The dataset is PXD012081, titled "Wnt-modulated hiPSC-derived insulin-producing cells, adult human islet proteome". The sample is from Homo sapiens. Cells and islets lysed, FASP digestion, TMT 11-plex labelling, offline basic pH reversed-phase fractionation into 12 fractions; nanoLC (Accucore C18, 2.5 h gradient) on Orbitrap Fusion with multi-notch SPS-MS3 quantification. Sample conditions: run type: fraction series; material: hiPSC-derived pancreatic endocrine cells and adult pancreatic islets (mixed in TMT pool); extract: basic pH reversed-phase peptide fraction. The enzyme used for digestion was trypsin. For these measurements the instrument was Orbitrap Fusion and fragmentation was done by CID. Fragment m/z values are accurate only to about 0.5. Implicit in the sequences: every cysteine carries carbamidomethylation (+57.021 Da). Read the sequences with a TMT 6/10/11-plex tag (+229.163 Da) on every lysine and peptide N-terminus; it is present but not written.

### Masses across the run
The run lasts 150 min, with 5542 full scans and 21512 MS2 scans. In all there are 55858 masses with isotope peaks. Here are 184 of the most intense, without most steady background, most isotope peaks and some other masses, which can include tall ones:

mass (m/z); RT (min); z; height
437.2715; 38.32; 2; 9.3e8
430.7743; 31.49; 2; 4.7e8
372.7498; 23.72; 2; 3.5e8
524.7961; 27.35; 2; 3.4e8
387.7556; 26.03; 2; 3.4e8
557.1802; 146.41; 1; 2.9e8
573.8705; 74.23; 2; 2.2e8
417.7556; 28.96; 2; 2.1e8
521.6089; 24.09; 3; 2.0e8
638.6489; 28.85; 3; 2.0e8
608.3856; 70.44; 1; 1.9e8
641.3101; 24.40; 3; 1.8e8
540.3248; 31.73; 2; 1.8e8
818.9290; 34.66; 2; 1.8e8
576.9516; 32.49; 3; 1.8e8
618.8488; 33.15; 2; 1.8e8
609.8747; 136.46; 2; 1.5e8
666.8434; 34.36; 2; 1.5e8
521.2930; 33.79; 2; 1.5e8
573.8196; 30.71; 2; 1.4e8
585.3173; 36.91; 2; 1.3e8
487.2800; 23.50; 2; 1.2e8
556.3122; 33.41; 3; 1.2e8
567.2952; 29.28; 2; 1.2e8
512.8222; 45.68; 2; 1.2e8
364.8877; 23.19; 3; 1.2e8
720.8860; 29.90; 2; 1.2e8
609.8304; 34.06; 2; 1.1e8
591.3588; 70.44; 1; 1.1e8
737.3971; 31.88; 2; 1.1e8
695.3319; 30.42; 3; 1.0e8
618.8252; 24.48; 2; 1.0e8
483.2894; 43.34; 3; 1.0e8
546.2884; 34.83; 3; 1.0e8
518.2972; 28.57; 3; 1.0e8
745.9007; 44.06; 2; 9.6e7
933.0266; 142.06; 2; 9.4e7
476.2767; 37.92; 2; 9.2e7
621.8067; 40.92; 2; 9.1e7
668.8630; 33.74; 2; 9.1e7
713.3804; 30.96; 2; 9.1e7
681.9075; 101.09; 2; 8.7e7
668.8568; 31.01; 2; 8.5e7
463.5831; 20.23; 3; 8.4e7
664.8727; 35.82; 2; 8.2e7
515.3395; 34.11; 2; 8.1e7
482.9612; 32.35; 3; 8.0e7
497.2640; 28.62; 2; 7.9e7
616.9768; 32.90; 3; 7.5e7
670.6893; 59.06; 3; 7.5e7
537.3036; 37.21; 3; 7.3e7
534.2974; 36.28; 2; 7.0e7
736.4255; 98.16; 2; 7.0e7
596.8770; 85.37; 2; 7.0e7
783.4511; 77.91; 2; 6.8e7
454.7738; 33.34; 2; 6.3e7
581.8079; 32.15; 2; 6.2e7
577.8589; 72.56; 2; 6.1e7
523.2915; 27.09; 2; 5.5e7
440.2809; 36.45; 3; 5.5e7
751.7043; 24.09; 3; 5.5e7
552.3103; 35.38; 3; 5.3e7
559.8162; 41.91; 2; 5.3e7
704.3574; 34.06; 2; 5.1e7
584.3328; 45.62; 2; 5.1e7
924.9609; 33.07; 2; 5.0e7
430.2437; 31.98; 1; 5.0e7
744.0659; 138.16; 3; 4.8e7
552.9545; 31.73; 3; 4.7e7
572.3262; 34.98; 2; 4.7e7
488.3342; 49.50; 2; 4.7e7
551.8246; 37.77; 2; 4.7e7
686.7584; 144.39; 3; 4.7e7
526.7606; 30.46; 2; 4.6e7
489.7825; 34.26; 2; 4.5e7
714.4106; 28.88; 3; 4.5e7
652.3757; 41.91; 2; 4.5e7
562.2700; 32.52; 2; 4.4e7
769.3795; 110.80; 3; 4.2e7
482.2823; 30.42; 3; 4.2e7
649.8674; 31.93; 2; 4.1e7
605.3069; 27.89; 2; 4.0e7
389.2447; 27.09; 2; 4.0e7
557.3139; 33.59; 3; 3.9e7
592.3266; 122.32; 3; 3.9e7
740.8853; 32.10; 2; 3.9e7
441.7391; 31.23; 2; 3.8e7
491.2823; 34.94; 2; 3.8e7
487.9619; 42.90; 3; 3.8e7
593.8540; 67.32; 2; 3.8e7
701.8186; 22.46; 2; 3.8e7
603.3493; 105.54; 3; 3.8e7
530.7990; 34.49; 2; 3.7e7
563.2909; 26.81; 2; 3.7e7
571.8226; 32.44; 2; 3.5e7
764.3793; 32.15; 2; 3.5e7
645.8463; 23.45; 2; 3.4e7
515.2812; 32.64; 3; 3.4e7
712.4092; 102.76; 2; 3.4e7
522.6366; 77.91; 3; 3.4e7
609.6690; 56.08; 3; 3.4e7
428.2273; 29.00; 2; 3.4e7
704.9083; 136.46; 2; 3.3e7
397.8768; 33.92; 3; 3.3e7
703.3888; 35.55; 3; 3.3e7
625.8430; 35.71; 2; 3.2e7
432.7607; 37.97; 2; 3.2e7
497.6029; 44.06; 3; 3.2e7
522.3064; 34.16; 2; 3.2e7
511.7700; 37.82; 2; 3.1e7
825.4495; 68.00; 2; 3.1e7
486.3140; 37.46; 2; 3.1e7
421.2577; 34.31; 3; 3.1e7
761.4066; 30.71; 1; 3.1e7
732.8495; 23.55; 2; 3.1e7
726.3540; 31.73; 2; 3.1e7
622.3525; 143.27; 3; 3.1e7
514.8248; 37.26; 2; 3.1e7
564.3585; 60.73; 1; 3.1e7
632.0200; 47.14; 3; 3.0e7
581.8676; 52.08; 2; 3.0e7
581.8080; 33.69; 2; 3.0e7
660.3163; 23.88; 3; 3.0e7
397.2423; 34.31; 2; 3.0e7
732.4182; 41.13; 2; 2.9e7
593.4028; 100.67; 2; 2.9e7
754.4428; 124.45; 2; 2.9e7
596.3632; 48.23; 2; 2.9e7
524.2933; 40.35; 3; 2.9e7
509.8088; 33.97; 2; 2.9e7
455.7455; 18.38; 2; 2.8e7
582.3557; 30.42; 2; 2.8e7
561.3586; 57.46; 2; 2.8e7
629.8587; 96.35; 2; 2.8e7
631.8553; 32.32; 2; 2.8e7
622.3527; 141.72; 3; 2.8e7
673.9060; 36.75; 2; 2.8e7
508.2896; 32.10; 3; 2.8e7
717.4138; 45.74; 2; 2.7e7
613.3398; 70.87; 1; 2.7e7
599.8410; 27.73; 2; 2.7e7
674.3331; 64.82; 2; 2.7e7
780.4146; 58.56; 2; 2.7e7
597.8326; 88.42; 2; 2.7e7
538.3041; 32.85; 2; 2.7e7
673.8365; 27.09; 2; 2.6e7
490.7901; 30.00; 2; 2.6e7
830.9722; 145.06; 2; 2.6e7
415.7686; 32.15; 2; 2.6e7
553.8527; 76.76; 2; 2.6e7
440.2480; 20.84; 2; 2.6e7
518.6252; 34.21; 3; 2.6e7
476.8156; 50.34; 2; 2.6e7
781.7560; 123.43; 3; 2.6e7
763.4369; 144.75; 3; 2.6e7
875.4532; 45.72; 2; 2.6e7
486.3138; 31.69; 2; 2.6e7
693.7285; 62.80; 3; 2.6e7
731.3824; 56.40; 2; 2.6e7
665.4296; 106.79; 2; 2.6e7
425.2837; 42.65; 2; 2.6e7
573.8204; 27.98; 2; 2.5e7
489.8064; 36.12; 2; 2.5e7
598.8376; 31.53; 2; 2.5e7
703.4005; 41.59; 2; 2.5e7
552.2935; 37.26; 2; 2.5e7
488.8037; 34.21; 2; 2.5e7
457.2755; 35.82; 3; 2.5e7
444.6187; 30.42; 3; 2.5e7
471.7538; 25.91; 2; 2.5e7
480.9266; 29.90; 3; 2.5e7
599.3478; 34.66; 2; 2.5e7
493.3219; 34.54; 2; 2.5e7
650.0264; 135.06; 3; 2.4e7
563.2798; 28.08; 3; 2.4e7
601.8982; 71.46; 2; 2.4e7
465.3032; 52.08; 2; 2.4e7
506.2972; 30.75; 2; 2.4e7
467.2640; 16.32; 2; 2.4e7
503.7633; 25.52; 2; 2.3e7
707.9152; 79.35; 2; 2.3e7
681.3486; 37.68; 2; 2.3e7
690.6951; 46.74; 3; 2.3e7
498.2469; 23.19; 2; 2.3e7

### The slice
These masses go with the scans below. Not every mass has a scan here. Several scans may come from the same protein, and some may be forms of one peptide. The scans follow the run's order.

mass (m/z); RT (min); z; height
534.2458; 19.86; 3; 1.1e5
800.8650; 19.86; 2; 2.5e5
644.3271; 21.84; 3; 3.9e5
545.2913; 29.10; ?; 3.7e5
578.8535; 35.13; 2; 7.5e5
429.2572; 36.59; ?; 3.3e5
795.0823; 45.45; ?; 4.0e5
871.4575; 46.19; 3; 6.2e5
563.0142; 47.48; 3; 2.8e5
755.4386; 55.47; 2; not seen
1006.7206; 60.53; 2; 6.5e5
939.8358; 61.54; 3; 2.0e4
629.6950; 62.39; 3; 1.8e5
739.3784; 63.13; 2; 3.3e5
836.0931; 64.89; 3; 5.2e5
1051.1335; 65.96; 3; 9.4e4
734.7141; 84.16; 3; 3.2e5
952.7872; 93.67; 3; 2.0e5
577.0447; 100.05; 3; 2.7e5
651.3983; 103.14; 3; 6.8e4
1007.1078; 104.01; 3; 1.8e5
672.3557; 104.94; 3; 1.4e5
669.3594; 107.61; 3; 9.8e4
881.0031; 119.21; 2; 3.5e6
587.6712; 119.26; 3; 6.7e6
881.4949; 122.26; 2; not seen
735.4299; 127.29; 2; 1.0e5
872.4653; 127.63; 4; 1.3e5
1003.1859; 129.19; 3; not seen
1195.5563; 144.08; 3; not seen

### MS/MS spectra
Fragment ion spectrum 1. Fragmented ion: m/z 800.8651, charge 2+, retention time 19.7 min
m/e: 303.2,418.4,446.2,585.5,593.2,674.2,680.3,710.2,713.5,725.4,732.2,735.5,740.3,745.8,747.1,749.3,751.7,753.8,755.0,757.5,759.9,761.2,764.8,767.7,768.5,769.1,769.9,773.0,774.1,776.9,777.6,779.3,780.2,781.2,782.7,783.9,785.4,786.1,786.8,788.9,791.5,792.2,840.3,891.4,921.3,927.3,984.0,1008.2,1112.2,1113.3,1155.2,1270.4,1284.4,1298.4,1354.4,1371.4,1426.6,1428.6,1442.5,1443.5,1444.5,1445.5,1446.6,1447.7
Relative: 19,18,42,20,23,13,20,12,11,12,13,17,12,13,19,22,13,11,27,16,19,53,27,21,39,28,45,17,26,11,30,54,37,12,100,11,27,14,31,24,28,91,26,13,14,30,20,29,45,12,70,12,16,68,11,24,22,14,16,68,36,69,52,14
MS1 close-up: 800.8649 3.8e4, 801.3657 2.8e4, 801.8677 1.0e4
Peptide matches: {"SEFSCSGQGEAGR": "99%"}
Ion assignments: 303.2 -> y3+; 446.2 -> b2+; 593.2 -> b3+; 674.2 -> y7+; 680.3 -> b4+; 761.2 -> y8+; 791.5 -> precursor-H2O++; 840.3 -> b5+; 921.3 -> y9+; 927.3 -> b6+; 1008.2 -> y10+; 1112.2 -> b8+; 1113.3 -> b8+ isotope; 1155.2 -> y11+; 1284.4 -> y12+; 1298.4 -> b10+; 1426.6 -> b12+

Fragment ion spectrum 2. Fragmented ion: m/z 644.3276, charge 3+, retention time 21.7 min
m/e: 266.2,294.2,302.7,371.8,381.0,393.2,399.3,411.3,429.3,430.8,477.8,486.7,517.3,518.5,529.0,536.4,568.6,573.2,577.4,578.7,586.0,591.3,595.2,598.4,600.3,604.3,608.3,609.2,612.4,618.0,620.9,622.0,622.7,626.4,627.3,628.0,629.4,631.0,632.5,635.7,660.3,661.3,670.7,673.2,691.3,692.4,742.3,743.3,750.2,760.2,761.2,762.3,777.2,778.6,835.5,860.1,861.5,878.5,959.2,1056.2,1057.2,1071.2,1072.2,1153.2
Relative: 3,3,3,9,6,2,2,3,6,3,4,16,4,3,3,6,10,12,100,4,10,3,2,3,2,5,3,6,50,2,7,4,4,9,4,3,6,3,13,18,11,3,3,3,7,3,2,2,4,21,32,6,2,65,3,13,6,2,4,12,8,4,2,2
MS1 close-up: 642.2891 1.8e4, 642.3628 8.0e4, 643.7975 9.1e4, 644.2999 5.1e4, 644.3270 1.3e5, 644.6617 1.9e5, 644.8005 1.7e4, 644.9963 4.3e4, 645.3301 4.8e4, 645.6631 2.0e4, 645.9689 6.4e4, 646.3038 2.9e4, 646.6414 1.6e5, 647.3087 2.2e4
Peptide matches: {"SEASSSPPVVTSSSHSR": "99%"}
Ion assignments: 399.3 -> y3+; 430.8 -> y8++; 486.7 -> b8++; 517.3 -> b3+; 529.0 -> y10++; 536.4 -> b9++; 568.6 -> y11-H2O++ or y11-NH3++; 573.2 -> y5+; 577.4 -> y11++; 586.0 -> b10++; 604.3 -> b4+; 620.9 -> y12++; 660.3 -> y6+; 661.3 -> y6+ isotope; 673.2 -> b5-H2O+; 691.3 -> b5+; 692.4 -> b5+ isotope; 760.2 -> b6-H2O+; 761.2 -> y7+; 762.3 -> y7+ isotope; 778.6 -> b6+; 835.5 -> b15++; 860.1 -> y8+

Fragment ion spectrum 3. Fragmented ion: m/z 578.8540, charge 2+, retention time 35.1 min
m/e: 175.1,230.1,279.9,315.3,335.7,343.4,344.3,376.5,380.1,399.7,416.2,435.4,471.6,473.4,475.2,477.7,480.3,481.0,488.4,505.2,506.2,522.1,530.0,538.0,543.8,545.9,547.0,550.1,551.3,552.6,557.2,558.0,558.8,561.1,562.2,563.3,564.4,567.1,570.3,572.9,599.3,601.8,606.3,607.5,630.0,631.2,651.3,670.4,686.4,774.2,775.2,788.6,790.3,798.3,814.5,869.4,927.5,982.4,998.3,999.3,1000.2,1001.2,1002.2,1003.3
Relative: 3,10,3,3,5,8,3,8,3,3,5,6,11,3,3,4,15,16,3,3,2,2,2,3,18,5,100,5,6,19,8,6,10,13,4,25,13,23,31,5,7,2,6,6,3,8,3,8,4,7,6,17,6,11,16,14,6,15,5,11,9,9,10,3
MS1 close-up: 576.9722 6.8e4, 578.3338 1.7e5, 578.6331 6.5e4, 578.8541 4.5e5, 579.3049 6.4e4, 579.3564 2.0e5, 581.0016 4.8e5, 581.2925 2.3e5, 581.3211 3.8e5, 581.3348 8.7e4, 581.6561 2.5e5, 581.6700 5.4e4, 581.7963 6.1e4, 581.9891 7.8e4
Peptide matches: {"LQQAQALR": "99%"}
Ion assignments: 175.1 -> y1+; 315.3 -> a1+; 343.4 -> b1+; 570.3 -> precursor-H2O++; 599.3 -> b3+; 670.4 -> b4+; 686.4 -> y6+; 798.3 -> b5+; 814.5 -> y7+; 869.4 -> b6+; 982.4 -> b7+

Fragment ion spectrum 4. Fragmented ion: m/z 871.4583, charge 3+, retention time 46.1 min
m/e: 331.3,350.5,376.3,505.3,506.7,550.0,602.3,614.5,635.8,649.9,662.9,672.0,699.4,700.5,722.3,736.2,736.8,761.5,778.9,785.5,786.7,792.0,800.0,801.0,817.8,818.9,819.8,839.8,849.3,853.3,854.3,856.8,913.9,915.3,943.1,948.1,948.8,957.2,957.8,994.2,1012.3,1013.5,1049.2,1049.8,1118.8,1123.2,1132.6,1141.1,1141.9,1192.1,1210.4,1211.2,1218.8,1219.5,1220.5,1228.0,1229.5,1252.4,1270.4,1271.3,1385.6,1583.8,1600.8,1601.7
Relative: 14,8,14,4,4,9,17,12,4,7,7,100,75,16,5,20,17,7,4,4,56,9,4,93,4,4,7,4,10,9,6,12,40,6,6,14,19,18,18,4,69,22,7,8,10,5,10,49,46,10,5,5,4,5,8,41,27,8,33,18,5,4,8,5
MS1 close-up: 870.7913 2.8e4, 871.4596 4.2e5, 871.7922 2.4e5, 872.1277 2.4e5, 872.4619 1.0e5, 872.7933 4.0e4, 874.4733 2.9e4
Peptide matches: {"TPSPKEEDEEPESPPEK": "99%"}
Ion assignments: 331.3 -> b1+; 376.3 -> y1+; 505.3 -> y2+; 506.7 -> y7++; 550.0 -> b6++; 602.3 -> y3+; 614.5 -> b7++; 635.8 -> y9++; 662.9 -> b8-H2O++; 672.0 -> b8++; 699.4 -> y4+; 700.5 -> y4+ isotope; 736.2 -> b9++; 761.5 -> y16+++; 786.7 -> y5+; 792.0 -> b10-H2O++; 801.0 -> b10++; 849.3 -> b11++; 913.9 -> b12++; 948.8 -> b13-H2O++ or b13-NH3++; 957.8 -> b13++; 1012.3 -> y7+; 1013.5 -> y7+ isotope; 1049.8 -> y14++; 1132.6 -> y16-H2O++; 1141.9 -> y16++; 1270.4 -> y9+; 1271.3 -> y9+ isotope; 1385.6 -> y10+; 1583.8 -> b10-NH3+; 1600.8 -> b10+; 1601.7 -> b10+ isotope

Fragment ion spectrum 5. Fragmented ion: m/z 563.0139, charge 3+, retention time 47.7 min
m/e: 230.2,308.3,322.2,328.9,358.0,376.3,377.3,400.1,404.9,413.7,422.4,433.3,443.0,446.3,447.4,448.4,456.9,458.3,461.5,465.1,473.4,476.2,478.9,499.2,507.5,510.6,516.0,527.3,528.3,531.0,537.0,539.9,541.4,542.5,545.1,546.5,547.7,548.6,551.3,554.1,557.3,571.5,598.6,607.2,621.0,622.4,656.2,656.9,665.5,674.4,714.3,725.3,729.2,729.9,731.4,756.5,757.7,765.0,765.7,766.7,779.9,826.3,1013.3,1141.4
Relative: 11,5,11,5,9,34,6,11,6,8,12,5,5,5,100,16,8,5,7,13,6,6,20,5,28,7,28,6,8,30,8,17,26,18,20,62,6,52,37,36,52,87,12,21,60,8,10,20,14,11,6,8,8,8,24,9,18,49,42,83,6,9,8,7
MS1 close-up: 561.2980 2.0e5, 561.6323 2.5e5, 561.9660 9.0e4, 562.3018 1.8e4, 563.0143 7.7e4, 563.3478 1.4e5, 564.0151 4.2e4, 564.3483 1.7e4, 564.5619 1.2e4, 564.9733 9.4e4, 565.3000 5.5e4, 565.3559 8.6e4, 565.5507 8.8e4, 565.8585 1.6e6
Peptide matches: {"QREVTLGQVAK": "99%"}
Ion assignments: 322.2 -> b3++; 376.3 -> y1+; 377.3 -> y1+ isotope; 422.4 -> b5++; 447.4 -> y2+; 448.4 -> y2+ isotope; 473.4 -> y7++; 478.9 -> b6++; 507.5 -> b7++; 546.5 -> y3+; 547.7 -> y3+ isotope; 557.3 -> precursor-H2O+++; 571.5 -> b8++; 621.0 -> b9++; 665.5 -> y10++; 674.4 -> y4+; 731.4 -> y5+

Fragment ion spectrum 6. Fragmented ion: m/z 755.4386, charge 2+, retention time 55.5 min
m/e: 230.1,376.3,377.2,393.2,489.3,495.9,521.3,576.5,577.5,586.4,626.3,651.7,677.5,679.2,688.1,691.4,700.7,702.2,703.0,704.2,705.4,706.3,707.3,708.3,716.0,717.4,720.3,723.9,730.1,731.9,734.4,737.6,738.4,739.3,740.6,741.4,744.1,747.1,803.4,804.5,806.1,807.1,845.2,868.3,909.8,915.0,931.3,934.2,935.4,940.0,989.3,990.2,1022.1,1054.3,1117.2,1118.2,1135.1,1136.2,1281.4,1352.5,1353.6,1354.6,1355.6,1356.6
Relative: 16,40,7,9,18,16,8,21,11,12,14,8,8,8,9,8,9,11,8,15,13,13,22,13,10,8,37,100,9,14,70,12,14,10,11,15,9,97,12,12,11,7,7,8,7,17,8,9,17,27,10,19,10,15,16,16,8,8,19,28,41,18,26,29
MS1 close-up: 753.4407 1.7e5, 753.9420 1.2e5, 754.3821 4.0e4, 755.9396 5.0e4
Peptide matches: {"YQGEVQSLK": "99%"}
Ion assignments: 376.3 -> y1+; 377.2 -> y1+ isotope; 393.2 -> b1+; 489.3 -> y2+; 521.3 -> b2+; 576.5 -> y3+; 679.2 -> a4+; 704.2 -> y4+; 707.3 -> b4+; 803.4 -> y5+; 989.3 -> y7+

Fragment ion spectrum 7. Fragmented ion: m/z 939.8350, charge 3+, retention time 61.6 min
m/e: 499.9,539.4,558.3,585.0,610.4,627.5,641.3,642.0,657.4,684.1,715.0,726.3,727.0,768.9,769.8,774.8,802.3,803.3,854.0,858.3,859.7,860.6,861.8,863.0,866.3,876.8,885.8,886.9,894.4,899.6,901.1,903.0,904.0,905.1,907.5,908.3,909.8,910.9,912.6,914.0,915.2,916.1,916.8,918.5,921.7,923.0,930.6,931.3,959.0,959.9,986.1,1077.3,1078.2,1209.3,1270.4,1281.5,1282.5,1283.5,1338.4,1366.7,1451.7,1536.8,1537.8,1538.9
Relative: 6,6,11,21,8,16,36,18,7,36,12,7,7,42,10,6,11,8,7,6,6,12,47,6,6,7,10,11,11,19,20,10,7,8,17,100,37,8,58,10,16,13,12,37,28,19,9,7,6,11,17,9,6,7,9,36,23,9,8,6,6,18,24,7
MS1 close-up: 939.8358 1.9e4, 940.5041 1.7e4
Peptide matches: {"KGEAGPP[Oxidation]GLP[Oxidation]GPP[Oxidation]GIAGPQGSQGER": "35%"}
Ion assignments: 499.9 -> b6++; 585.0 -> b8++; 641.3 -> b9++; 684.1 -> y14++; 726.3 -> b11++; 768.9 -> y16++; 774.8 -> b12++; 854.0 -> y18++; 858.3 -> y8+; 859.7 -> b14++; 907.5 -> b15-H2O++; 915.2 -> y9+; 916.8 -> b15++; 959.0 -> y20++; 986.1 -> y10+; 1281.5 -> b9+; 1282.5 -> b9+ isotope; 1451.7 -> b11+

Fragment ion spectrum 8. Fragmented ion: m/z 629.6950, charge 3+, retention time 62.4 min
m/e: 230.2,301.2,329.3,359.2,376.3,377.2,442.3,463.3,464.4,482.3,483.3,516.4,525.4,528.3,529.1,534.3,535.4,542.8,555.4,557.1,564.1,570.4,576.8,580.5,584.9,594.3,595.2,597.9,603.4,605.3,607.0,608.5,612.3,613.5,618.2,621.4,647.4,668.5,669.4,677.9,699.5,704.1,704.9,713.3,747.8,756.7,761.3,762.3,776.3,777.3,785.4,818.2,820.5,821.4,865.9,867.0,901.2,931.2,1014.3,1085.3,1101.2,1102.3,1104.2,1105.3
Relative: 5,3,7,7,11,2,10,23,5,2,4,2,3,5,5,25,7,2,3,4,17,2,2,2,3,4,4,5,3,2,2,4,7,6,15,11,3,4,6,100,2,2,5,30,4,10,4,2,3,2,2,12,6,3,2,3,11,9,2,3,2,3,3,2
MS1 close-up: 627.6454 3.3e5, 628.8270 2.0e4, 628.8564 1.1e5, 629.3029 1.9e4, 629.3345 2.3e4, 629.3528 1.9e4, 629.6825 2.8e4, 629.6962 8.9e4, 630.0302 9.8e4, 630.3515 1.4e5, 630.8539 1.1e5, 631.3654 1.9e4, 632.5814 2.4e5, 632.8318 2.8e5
Peptide matches: {"QVLENNQANLASK": "99%"}
Ion assignments: 376.3 -> y1+; 377.2 -> y1+ isotope; 463.3 -> y2+; 516.4 -> y3-H2O+; 534.3 -> y3+; 535.4 -> y3+ isotope; 564.1 -> b8++; 570.4 -> b3+; 647.4 -> y4+; 699.5 -> b4+; 713.3 -> b11++; 756.7 -> b12++ or y12-H2O++

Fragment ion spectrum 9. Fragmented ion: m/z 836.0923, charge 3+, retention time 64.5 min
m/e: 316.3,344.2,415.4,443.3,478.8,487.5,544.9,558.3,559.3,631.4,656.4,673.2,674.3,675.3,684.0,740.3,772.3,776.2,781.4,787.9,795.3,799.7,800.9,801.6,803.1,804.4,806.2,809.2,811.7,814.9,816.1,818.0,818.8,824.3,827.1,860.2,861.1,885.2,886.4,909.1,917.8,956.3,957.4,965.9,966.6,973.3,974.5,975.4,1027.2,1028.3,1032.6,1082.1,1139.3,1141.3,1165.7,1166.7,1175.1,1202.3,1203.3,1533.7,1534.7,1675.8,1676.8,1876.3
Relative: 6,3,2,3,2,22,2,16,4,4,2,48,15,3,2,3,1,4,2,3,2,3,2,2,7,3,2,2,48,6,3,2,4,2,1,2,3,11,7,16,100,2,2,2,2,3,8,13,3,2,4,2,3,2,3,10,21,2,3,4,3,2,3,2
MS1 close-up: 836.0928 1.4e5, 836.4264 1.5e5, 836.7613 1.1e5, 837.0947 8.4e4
Peptide matches: {"NVDDPDAANYNDINDVKR": "99%"}
Ion assignments: 344.2 -> b1+; 443.3 -> b2+; 487.5 -> y6++; 558.3 -> b3+; 559.3 -> b3+ isotope; 631.4 -> y3+; 656.4 -> b4-NH3+; 673.2 -> b4+; 674.3 -> b4+ isotope; 740.3 -> y10++; 776.2 -> y11++; 811.7 -> y12++; 814.9 -> b13-H2O++; 885.2 -> b6+; 917.8 -> y14++; 956.3 -> b7+; 965.9 -> y15-H2O++; 975.4 -> y15++; 1032.6 -> y16++; 1082.1 -> y17++; 1166.7 -> b17++; 1533.7 -> b12+; 1534.7 -> b12+ isotope

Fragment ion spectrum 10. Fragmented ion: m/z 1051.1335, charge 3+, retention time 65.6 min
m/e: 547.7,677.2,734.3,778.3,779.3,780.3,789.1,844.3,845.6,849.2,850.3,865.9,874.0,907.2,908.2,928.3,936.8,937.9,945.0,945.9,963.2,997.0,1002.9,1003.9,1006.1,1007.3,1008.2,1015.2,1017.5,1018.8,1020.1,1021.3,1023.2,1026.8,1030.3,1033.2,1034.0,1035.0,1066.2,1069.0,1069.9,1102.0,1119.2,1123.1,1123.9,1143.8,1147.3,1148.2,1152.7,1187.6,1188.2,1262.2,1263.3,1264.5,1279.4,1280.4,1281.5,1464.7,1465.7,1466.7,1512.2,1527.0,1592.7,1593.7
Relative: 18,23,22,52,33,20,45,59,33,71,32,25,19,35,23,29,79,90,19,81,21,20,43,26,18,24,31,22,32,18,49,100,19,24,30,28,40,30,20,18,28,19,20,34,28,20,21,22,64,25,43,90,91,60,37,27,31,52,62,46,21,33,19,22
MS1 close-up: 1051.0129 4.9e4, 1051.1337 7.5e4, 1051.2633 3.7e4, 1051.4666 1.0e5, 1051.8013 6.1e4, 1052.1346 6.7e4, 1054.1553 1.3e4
Peptide matches: {"CTSGVDNAIDCHQGQCVLETSGPTCR": "99%"}
Ion assignments: 677.2 -> y6+; 734.3 -> b5+; 778.3 -> y7+; 779.3 -> y7+ isotope; 844.3 -> b13++; 849.2 -> b6+; 850.3 -> b6+ isotope; 907.2 -> y8+; 908.2 -> y8+ isotope; 936.8 -> b15++; 945.9 -> y16++; 963.2 -> b7+; 1002.9 -> y17++; 1020.1 -> y9+; 1066.2 -> b17++; 1119.2 -> y10+; 1123.1 -> b18++; 1147.3 -> b9+; 1187.6 -> b19++; 1262.2 -> b10+; 1279.4 -> y11+; 1280.4 -> y11+ isotope; 1281.5 -> b21++; 1464.7 -> y13+; 1592.7 -> y14+; 1593.7 -> y14+ isotope

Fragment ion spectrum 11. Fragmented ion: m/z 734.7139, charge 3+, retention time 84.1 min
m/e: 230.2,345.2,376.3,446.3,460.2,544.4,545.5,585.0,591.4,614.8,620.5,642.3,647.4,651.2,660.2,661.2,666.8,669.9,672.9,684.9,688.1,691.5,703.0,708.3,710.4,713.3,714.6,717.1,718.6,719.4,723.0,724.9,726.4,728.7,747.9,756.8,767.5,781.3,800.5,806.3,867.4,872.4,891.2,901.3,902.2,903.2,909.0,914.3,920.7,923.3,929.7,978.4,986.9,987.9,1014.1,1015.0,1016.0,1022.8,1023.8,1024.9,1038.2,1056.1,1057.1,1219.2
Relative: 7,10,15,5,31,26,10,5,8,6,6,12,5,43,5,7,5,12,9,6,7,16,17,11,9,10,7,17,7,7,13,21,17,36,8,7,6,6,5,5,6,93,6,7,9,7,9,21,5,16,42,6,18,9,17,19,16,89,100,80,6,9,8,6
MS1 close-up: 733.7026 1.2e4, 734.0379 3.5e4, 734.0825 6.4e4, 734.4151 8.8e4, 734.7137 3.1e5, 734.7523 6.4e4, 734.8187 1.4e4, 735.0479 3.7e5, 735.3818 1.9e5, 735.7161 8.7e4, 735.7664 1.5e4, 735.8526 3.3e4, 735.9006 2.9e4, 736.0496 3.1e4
Peptide matches: {"DDGSSMSFYVRPSPAK": "99%"}
Ion assignments: 345.2 -> b1+; 376.3 -> y1+; 460.2 -> b2+; 544.4 -> y3+; 545.5 -> y3+ isotope; 647.4 -> y9++; 710.4 -> y5-H2O+; 747.9 -> y11-NH3++ or y11-H2O++; 872.4 -> y14++; 914.3 -> b15++; 929.7 -> y15++

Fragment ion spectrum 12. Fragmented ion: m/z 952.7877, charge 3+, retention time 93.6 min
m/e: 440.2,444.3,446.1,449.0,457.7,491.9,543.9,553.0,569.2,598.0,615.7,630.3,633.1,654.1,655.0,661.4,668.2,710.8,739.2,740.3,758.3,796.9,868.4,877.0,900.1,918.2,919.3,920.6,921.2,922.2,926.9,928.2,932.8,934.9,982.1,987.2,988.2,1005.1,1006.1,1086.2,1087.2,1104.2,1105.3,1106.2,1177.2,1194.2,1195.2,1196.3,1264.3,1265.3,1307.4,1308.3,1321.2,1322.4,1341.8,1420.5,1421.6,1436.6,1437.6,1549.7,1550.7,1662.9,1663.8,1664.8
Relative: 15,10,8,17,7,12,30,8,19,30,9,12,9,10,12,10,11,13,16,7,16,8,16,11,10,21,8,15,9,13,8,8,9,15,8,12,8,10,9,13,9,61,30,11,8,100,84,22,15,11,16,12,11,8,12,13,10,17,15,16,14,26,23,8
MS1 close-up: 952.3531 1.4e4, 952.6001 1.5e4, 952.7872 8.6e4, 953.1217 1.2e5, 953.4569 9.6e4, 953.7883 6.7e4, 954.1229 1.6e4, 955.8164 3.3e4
Peptide matches: {"TIGEQCSVCGVELPDNEAVEQHR": "99%"}
Ion assignments: 440.2 -> y3+; 444.3 -> b2+; 491.9 -> y8++; 569.2 -> y4+; 630.3 -> b4+; 654.1 -> y11++; 668.2 -> y5+; 710.8 -> b11++; 739.2 -> y6+; 758.3 -> b5+; 796.9 -> y14++; 868.4 -> y7+; 877.0 -> y15++; 926.9 -> y16++; 982.1 -> y8+; 1104.2 -> b8+; 1105.3 -> b8+ isotope; 1177.2 -> y10-NH3+; 1194.2 -> y10+; 1195.2 -> y10+ isotope; 1264.3 -> b9+ or b21-H2O++; 1307.4 -> y11+; 1308.3 -> y11+ isotope; 1341.8 -> b22++; 1420.5 -> b11+; 1421.6 -> b11+ isotope; 1436.6 -> y12+; 1437.6 -> y12+ isotope; 1549.7 -> b12+; 1550.7 -> b12+ isotope; 1662.9 -> b13+; 1663.8 -> b13+ isotope

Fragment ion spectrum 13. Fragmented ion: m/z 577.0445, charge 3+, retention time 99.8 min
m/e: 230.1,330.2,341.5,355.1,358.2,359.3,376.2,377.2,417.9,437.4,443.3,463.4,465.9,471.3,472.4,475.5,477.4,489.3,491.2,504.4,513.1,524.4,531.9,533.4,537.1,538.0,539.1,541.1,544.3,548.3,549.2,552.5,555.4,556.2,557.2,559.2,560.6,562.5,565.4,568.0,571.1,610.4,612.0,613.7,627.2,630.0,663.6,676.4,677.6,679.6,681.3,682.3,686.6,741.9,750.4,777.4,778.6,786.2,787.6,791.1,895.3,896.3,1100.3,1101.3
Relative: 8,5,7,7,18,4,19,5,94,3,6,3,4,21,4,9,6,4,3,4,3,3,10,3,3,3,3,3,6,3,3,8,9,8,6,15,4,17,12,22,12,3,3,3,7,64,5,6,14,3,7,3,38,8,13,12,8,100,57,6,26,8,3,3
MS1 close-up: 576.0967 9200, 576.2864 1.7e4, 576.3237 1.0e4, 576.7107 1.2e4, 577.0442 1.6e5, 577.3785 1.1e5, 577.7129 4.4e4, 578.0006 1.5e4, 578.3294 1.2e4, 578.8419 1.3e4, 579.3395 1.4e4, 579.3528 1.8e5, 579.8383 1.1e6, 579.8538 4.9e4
Peptide matches: {"QLPVLDKTK": "99%"}
Ion assignments: 330.2 -> a1+; 358.2 -> b1+; 376.2 -> y1+; 377.2 -> y1+ isotope; 417.9 -> y3++; 443.3 -> a2+; 471.3 -> b2+; 472.4 -> b2+ isotope; 475.5 -> y4++; 477.4 -> y2+; 531.9 -> y5++; 571.1 -> precursor-H2O+++; 630.0 -> y7++; 677.6 -> b8++ or y8-H2O++; 686.6 -> y8++

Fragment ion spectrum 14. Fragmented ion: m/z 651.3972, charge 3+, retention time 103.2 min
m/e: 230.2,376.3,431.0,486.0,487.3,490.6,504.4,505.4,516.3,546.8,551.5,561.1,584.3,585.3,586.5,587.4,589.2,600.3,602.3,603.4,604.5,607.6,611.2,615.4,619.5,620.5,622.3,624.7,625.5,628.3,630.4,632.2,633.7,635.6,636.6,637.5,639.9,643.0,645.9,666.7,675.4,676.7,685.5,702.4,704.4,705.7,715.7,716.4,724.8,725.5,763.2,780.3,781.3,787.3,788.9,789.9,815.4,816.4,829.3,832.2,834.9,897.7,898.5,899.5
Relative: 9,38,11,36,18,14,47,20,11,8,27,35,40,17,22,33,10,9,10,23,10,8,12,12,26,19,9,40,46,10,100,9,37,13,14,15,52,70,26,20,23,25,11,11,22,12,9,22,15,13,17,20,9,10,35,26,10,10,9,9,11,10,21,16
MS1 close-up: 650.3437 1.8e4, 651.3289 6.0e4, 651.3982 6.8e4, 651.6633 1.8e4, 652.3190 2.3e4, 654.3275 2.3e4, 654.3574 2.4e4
Peptide matches: {"DKASFLQTVQK": "99%"}
Ion assignments: 376.3 -> y1+; 431.0 -> b4++; 504.4 -> y2+; 505.4 -> y2+ isotope; 546.8 -> y7++; 561.1 -> b6++; 603.4 -> y3+; 604.5 -> y3+ isotope; 624.7 -> b7++; 675.4 -> b8++; 702.4 -> b2+; 704.4 -> y4+; 788.9 -> b10++

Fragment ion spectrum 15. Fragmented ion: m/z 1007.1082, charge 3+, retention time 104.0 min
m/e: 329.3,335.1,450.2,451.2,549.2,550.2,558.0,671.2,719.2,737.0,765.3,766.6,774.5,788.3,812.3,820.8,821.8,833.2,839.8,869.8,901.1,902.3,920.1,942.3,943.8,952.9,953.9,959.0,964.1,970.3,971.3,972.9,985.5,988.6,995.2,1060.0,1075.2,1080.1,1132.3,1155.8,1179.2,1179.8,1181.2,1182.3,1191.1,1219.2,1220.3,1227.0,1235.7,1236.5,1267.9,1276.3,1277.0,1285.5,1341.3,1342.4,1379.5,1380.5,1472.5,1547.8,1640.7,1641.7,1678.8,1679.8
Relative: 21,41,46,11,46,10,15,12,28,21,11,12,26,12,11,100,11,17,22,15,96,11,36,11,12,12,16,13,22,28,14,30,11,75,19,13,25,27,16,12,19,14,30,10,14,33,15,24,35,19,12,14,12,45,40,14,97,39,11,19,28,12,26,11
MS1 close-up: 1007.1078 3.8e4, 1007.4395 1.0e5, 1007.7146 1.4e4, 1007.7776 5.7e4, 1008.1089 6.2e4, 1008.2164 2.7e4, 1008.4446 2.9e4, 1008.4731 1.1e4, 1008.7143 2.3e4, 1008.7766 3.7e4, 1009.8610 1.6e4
Peptide matches: {"VPTCTLSSGSCPAMCTCSNGIVDCR": "99%"}
Ion assignments: 335.1 -> y2+; 450.2 -> y3+; 451.2 -> y3+ isotope; 549.2 -> y4+; 550.2 -> y4+ isotope; 671.2 -> y11++; 719.2 -> y6+; 737.0 -> y12++; 765.3 -> b13-H2O++; 774.5 -> b13++; 788.3 -> b5+; 820.8 -> y14++; 833.2 -> y7+; 839.8 -> b14++; 901.1 -> y15++ or b6+; 920.1 -> y8+ or b15++; 970.3 -> b16++ or b7-H2O+; 972.9 -> y17++; 988.6 -> b7+; 1060.0 -> y19++; 1075.2 -> b8+; 1080.1 -> y9+; 1132.3 -> b9+; 1179.8 -> b20++; 1181.2 -> y10+; 1182.3 -> y10+ isotope; 1219.2 -> b10+; 1220.3 -> b10+ isotope; 1227.0 -> b21-H2O++; 1235.7 -> b21++; 1285.5 -> b22++; 1341.3 -> y11+; 1342.4 -> y11+ isotope; 1379.5 -> b11+; 1380.5 -> b11+ isotope; 1472.5 -> y12+; 1640.7 -> y14+; 1641.7 -> y14+ isotope

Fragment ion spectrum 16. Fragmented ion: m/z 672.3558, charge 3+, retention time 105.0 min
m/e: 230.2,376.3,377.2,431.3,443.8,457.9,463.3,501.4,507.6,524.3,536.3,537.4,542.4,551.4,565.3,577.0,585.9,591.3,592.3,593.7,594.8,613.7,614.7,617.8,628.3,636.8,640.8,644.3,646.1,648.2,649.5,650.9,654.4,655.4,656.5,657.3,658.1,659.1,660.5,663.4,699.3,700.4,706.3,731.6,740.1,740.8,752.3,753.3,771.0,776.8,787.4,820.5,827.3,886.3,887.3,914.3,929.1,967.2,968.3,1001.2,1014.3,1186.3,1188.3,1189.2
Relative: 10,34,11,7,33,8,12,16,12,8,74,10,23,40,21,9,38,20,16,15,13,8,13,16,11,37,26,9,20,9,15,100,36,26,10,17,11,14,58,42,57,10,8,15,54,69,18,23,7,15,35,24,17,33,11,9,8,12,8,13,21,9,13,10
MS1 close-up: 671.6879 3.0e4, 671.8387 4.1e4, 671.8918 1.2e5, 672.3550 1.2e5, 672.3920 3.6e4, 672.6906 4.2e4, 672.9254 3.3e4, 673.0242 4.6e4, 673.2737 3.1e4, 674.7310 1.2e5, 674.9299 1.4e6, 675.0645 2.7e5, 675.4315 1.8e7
Peptide matches: {"ELDSLVQSSQYCK": "99%"}
Ion assignments: 376.3 -> y1+; 377.2 -> y1+ isotope; 443.8 -> b6++; 457.9 -> y5++; 501.4 -> y6++; 507.6 -> b7++; 536.3 -> y2+; 537.4 -> y2+ isotope; 542.4 -> b8-H2O++; 551.4 -> b8++; 565.3 -> y7++; 585.9 -> b9-H2O++; 614.7 -> y8++; 659.1 -> b10++; 699.3 -> y3+; 700.4 -> y3+ isotope; 731.6 -> b11-H2O++; 740.8 -> b11++; 787.4 -> b5+; 827.3 -> y4+; 886.3 -> b6+; 887.3 -> b6+ isotope; 914.3 -> y5+

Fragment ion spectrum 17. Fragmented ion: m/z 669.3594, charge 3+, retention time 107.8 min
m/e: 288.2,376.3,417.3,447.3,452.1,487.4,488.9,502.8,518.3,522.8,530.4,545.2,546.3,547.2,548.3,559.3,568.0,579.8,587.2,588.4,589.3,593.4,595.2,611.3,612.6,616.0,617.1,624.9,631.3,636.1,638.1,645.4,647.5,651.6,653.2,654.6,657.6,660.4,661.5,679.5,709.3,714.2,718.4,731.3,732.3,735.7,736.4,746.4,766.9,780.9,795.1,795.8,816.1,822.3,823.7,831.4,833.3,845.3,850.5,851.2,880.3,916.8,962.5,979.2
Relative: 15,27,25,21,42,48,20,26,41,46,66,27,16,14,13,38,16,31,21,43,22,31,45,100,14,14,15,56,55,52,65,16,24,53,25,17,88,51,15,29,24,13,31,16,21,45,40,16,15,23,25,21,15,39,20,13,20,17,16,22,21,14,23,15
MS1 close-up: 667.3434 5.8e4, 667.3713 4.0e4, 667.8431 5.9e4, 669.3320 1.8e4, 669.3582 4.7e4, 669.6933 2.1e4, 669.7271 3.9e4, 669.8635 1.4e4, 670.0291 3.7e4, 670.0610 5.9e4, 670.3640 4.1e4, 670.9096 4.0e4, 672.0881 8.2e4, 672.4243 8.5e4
Peptide matches: {"TQSAEVGAAETTLTELR": "90%"}
Ion assignments: 288.2 -> y2+; 417.3 -> y3+; 487.4 -> b8++; 518.3 -> y4+; 522.8 -> b9++; 587.2 -> b10++; 631.3 -> y5+; 638.1 -> b11++; 679.5 -> b12-H2O++; 732.3 -> y6+; 746.4 -> b5+; 833.3 -> y7+; 845.3 -> b6+; 851.2 -> b15-H2O++; 916.8 -> b16++; 962.5 -> y8+

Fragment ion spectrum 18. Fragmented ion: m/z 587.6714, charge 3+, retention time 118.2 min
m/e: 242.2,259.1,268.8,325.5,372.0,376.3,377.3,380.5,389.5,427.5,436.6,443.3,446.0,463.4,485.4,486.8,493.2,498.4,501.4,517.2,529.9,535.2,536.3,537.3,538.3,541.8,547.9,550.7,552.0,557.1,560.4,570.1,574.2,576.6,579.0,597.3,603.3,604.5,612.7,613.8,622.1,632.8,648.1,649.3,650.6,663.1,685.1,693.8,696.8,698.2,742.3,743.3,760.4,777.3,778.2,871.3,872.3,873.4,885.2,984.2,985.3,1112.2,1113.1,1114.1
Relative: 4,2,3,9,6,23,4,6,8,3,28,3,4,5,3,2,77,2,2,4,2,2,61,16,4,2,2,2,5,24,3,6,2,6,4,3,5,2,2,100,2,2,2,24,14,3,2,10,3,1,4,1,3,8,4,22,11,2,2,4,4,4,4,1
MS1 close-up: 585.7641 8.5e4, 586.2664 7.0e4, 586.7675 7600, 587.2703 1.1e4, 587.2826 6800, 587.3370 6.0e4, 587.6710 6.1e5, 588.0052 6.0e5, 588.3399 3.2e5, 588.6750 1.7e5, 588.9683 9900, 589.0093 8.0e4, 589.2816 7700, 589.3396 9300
Peptide matches: {"AALQEELQLCK": "99%"}
Ion assignments: 325.5 -> y3++; 376.3 -> y1+; 377.3 -> y1+ isotope; 436.6 -> b6++ or y5-H2O++; 485.4 -> b3+; 493.2 -> b7++; 536.3 -> y2+; 537.3 -> y2+ isotope; 557.1 -> b8++; 613.8 -> b9++; 649.3 -> y3+; 693.8 -> b10++; 742.3 -> b5+; 743.3 -> b5+ isotope; 777.3 -> y4+; 778.2 -> y4+ isotope; 871.3 -> b6+; 872.3 -> b6+ isotope

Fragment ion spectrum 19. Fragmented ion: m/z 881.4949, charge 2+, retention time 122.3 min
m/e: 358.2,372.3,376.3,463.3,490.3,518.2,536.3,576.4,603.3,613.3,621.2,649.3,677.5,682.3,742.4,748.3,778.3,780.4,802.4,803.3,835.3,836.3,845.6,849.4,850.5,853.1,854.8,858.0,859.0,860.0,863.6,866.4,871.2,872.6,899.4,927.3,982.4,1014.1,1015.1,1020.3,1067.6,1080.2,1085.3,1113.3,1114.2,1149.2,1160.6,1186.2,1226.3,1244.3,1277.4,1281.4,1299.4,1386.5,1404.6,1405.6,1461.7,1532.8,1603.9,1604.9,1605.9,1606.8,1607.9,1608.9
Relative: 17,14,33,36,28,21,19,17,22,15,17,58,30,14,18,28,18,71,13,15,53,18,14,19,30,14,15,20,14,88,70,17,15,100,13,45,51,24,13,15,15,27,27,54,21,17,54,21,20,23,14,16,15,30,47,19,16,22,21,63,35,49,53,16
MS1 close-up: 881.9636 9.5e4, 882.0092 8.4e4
Relative to scan 18, this peptide measures about 0.98 Da heavier. The peaks in common include scan 18's b5+, b6+, y1+, y2+ and y3+.
Peptide matches: {"AALQEELQ[Deamidated]LCK": "98%"}
Ion assignments: 358.2 -> y1-H2O+; 372.3 -> b2+; 376.3 -> y1+; 518.2 -> y2-H2O+; 536.3 -> y2+; 613.3 -> b4+; 649.3 -> y3+; 742.4 -> b5+; 778.3 -> y4+; 871.2 -> b6+; 872.6 -> precursor-H2O++; 1020.3 -> y6+; 1113.3 -> b8+; 1114.2 -> b8+ isotope; 1277.4 -> y8+; 1386.5 -> b10+; 1461.7 -> y10+

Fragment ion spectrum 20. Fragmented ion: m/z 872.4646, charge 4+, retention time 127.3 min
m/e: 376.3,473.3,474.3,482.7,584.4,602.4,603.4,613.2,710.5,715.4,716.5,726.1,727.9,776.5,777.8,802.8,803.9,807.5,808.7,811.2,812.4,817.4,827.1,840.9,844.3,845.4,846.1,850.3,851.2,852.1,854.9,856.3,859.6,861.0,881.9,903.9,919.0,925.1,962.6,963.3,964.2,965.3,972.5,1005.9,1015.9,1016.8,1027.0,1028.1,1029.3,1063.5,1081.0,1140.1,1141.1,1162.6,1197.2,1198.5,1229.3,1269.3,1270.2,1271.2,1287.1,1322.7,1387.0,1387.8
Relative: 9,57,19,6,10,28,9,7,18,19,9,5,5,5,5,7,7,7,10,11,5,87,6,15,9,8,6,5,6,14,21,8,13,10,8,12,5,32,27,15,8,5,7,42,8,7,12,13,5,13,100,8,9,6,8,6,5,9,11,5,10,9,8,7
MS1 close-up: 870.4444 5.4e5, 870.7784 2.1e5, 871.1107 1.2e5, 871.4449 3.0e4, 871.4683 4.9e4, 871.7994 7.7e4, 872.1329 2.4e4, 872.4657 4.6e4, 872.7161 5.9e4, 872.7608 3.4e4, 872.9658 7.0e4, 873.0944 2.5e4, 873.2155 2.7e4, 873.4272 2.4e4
Peptide matches: {"VDSETNIEASKLPTSEPEADAEIEPK": "90%"}
Ion assignments: 376.3 -> y1+; 473.3 -> y2+; 474.3 -> y2+ isotope; 584.4 -> y3-H2O+; 602.4 -> y3+; 603.4 -> y3+ isotope; 715.4 -> y4+; 716.5 -> y4+ isotope; 817.4 -> b11++; 844.3 -> y5+; 919.0 -> y15-H2O++; 972.5 -> b14++; 1081.0 -> b16++; 1141.1 -> y17-H2O++; 1229.3 -> b19++; 1287.1 -> b20++; 1322.7 -> b21++; 1387.0 -> b22++

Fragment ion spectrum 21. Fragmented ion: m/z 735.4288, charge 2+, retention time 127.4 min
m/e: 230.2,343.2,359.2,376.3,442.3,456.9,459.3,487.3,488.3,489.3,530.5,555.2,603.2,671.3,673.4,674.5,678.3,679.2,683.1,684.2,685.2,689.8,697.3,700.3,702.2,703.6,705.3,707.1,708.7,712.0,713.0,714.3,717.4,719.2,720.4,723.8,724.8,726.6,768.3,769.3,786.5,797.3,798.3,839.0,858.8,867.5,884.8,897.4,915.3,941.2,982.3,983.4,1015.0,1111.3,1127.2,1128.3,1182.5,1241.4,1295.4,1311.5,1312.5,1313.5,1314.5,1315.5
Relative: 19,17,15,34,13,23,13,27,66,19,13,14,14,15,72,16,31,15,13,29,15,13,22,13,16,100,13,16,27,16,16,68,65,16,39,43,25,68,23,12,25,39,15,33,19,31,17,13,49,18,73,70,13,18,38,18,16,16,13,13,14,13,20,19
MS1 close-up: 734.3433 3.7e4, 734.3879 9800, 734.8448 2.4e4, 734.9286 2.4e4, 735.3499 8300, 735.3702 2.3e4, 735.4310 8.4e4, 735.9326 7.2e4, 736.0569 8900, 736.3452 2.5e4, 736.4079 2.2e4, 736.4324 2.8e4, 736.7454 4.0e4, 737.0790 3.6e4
Peptide matches: {"LGSPLAVDEALR": "99%"}
Ion assignments: 343.2 -> b1+; 359.2 -> y3+; 459.3 -> a3+; 487.3 -> b3+; 488.3 -> y4+; 489.3 -> y4+ isotope; 603.2 -> y5+; 697.3 -> b5+; 702.2 -> y6+; 726.6 -> precursor-H2O++; 768.3 -> b6+; 769.3 -> b6+ isotope; 867.5 -> b7+; 982.3 -> b8+; 983.4 -> y9+; 1127.2 -> y11+; 1128.3 -> y11+ isotope; 1182.5 -> b10+; 1295.4 -> b11+

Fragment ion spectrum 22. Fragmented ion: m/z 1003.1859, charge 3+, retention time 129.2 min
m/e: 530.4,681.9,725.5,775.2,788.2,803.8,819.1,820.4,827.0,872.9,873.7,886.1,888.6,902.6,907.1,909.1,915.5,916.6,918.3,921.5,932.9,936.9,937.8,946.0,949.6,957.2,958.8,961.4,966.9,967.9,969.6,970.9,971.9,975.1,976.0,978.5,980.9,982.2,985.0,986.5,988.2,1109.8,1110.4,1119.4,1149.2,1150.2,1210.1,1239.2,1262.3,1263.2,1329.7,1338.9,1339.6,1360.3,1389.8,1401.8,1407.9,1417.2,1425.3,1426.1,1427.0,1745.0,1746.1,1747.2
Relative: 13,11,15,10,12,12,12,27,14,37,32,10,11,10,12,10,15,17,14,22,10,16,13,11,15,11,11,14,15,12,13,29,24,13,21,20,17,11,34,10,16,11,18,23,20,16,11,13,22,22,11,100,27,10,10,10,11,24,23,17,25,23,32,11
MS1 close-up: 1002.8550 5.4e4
Peptide matches: {"TPCTVSCNIPVVSGKECEEIIR at M+1": "90%"}
Ion assignments: 530.4 -> y4+; 681.9 -> y9++; 775.2 -> y11++; 788.2 -> b5+; 819.1 -> y6+; 872.9 -> y13++; 986.5 -> y15++; 1110.4 -> y17++; 1149.2 -> b8+; 1150.2 -> b8+ isotope; 1210.1 -> y19++; 1239.2 -> b18++; 1262.3 -> b9+; 1338.9 -> y21++; 1360.3 -> b20++

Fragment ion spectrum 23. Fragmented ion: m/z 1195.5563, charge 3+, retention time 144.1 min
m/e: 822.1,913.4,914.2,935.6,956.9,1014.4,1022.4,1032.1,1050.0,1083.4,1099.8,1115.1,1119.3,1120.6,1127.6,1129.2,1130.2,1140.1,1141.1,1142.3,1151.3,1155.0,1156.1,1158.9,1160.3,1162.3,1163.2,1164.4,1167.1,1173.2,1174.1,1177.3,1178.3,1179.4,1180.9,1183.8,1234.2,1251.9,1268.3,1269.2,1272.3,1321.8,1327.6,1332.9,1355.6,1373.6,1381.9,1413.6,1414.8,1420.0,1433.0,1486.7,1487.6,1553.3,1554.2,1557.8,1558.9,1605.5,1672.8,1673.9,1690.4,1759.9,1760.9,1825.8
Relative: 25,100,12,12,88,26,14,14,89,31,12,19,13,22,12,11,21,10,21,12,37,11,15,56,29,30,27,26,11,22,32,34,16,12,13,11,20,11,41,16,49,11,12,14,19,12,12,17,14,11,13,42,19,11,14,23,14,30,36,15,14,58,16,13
Peptide matches: {"SLSQTSSYNASMADSPGEESFEDLTEESK": "90%"}
Ion assignments: 913.4 -> y14++; 935.6 -> y6+; 956.9 -> y15++; 1014.4 -> y16++; 1022.4 -> b18++; 1050.0 -> y17++; 1083.4 -> b8+; 1130.2 -> b20++; 1158.9 -> y19++; 1251.9 -> y21++; 1268.3 -> b22++; 1355.6 -> b11+; 1413.6 -> y10+; 1414.8 -> y10+ isotope; 1420.0 -> y24++; 1433.0 -> b25++; 1486.7 -> b12+; 1487.6 -> b12+ isotope; 1557.8 -> b13+; 1558.9 -> b13+ isotope; 1605.5 -> b28++; 1672.8 -> b14+; 1673.9 -> b14+ isotope; 1759.9 -> b15+; 1760.9 -> b15+ isotope; 1825.8 -> y14+

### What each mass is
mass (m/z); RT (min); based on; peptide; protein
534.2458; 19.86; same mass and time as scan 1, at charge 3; SEFSCSGQGEAGR; SLIT1
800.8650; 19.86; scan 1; SEFSCSGQGEAGR; SLIT1
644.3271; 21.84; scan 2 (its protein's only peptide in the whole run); SEASSSPPVVTSSSHSR; SOX2 (rests on one peptide)
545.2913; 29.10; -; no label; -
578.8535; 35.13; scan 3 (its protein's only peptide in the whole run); LQQAQALR; UPK3BL1 (rests on one peptide)
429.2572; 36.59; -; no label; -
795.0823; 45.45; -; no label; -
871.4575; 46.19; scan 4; TPSPKEEDEEPESPPEK; NUCKS1
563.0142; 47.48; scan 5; QREVTLGQVAK; EPPK1
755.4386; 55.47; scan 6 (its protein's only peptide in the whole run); YQGEVQSLK; RNF170 (rests on one peptide)
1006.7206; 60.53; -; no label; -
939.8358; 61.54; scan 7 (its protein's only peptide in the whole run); KGEAGPP[Oxidation]GLP[Oxidation]GPP[Oxidation]GIAGPQGSQGER (only a guess); COL22A1, if the peptide is right (rests on one peptide)
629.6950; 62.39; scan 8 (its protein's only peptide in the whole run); QVLENNQANLASK; ZEB1 (rests on one peptide)
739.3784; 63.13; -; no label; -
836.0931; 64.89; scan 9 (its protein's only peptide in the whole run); NVDDPDAANYNDINDVKR; PPA1 (rests on one peptide)
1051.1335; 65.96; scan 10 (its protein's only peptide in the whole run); CTSGVDNAIDCHQGQCVLETSGPTCR; MUC3A (rests on one peptide)
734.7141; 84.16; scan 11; DDGSSMSFYVRPSPAK; TERF2IP
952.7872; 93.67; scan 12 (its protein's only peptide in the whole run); TIGEQCSVCGVELPDNEAVEQHR; ZBTB16 (rests on one peptide)
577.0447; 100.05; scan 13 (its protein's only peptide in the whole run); QLPVLDKTK; MAP1LC3B2 (or a close relative) (rests on one peptide)
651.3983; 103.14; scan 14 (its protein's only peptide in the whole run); DKASFLQTVQK; ECSIT (rests on one peptide)
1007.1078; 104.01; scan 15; VPTCTLSSGSCPAMCTCSNGIVDCR; SLIT1
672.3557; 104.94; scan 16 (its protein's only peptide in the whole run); ELDSLVQSSQYCK; TTC39A (rests on one peptide)
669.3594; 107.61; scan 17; TQSAEVGAAETTLTELR; KRT18 (or a close relative)
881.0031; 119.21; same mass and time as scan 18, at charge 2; AALQEELQLCK; FASN
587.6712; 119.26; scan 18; AALQEELQLCK; FASN
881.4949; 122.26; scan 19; AALQEELQ[Deamidated]LCK; FASN
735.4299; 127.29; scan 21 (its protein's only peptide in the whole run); LGSPLAVDEALR; MICAL3 (rests on one peptide)
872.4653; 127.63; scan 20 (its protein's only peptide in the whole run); VDSETNIEASKLPTSEPEADAEIEPK; SETD2 (rests on one peptide)
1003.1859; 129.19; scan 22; TPCTVSCNIPVVSGKECEEIIR at M+1; FGB
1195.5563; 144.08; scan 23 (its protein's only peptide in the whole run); SLSQTSSYNASMADSPGEESFEDLTEESK; NSMAF (rests on one peptide)

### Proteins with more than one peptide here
- Scans 1 and 15: 2 peptides of Slit homolog 1 protein (SLIT1, O75093). These scans cover residues 259-296 of its 1534 residues.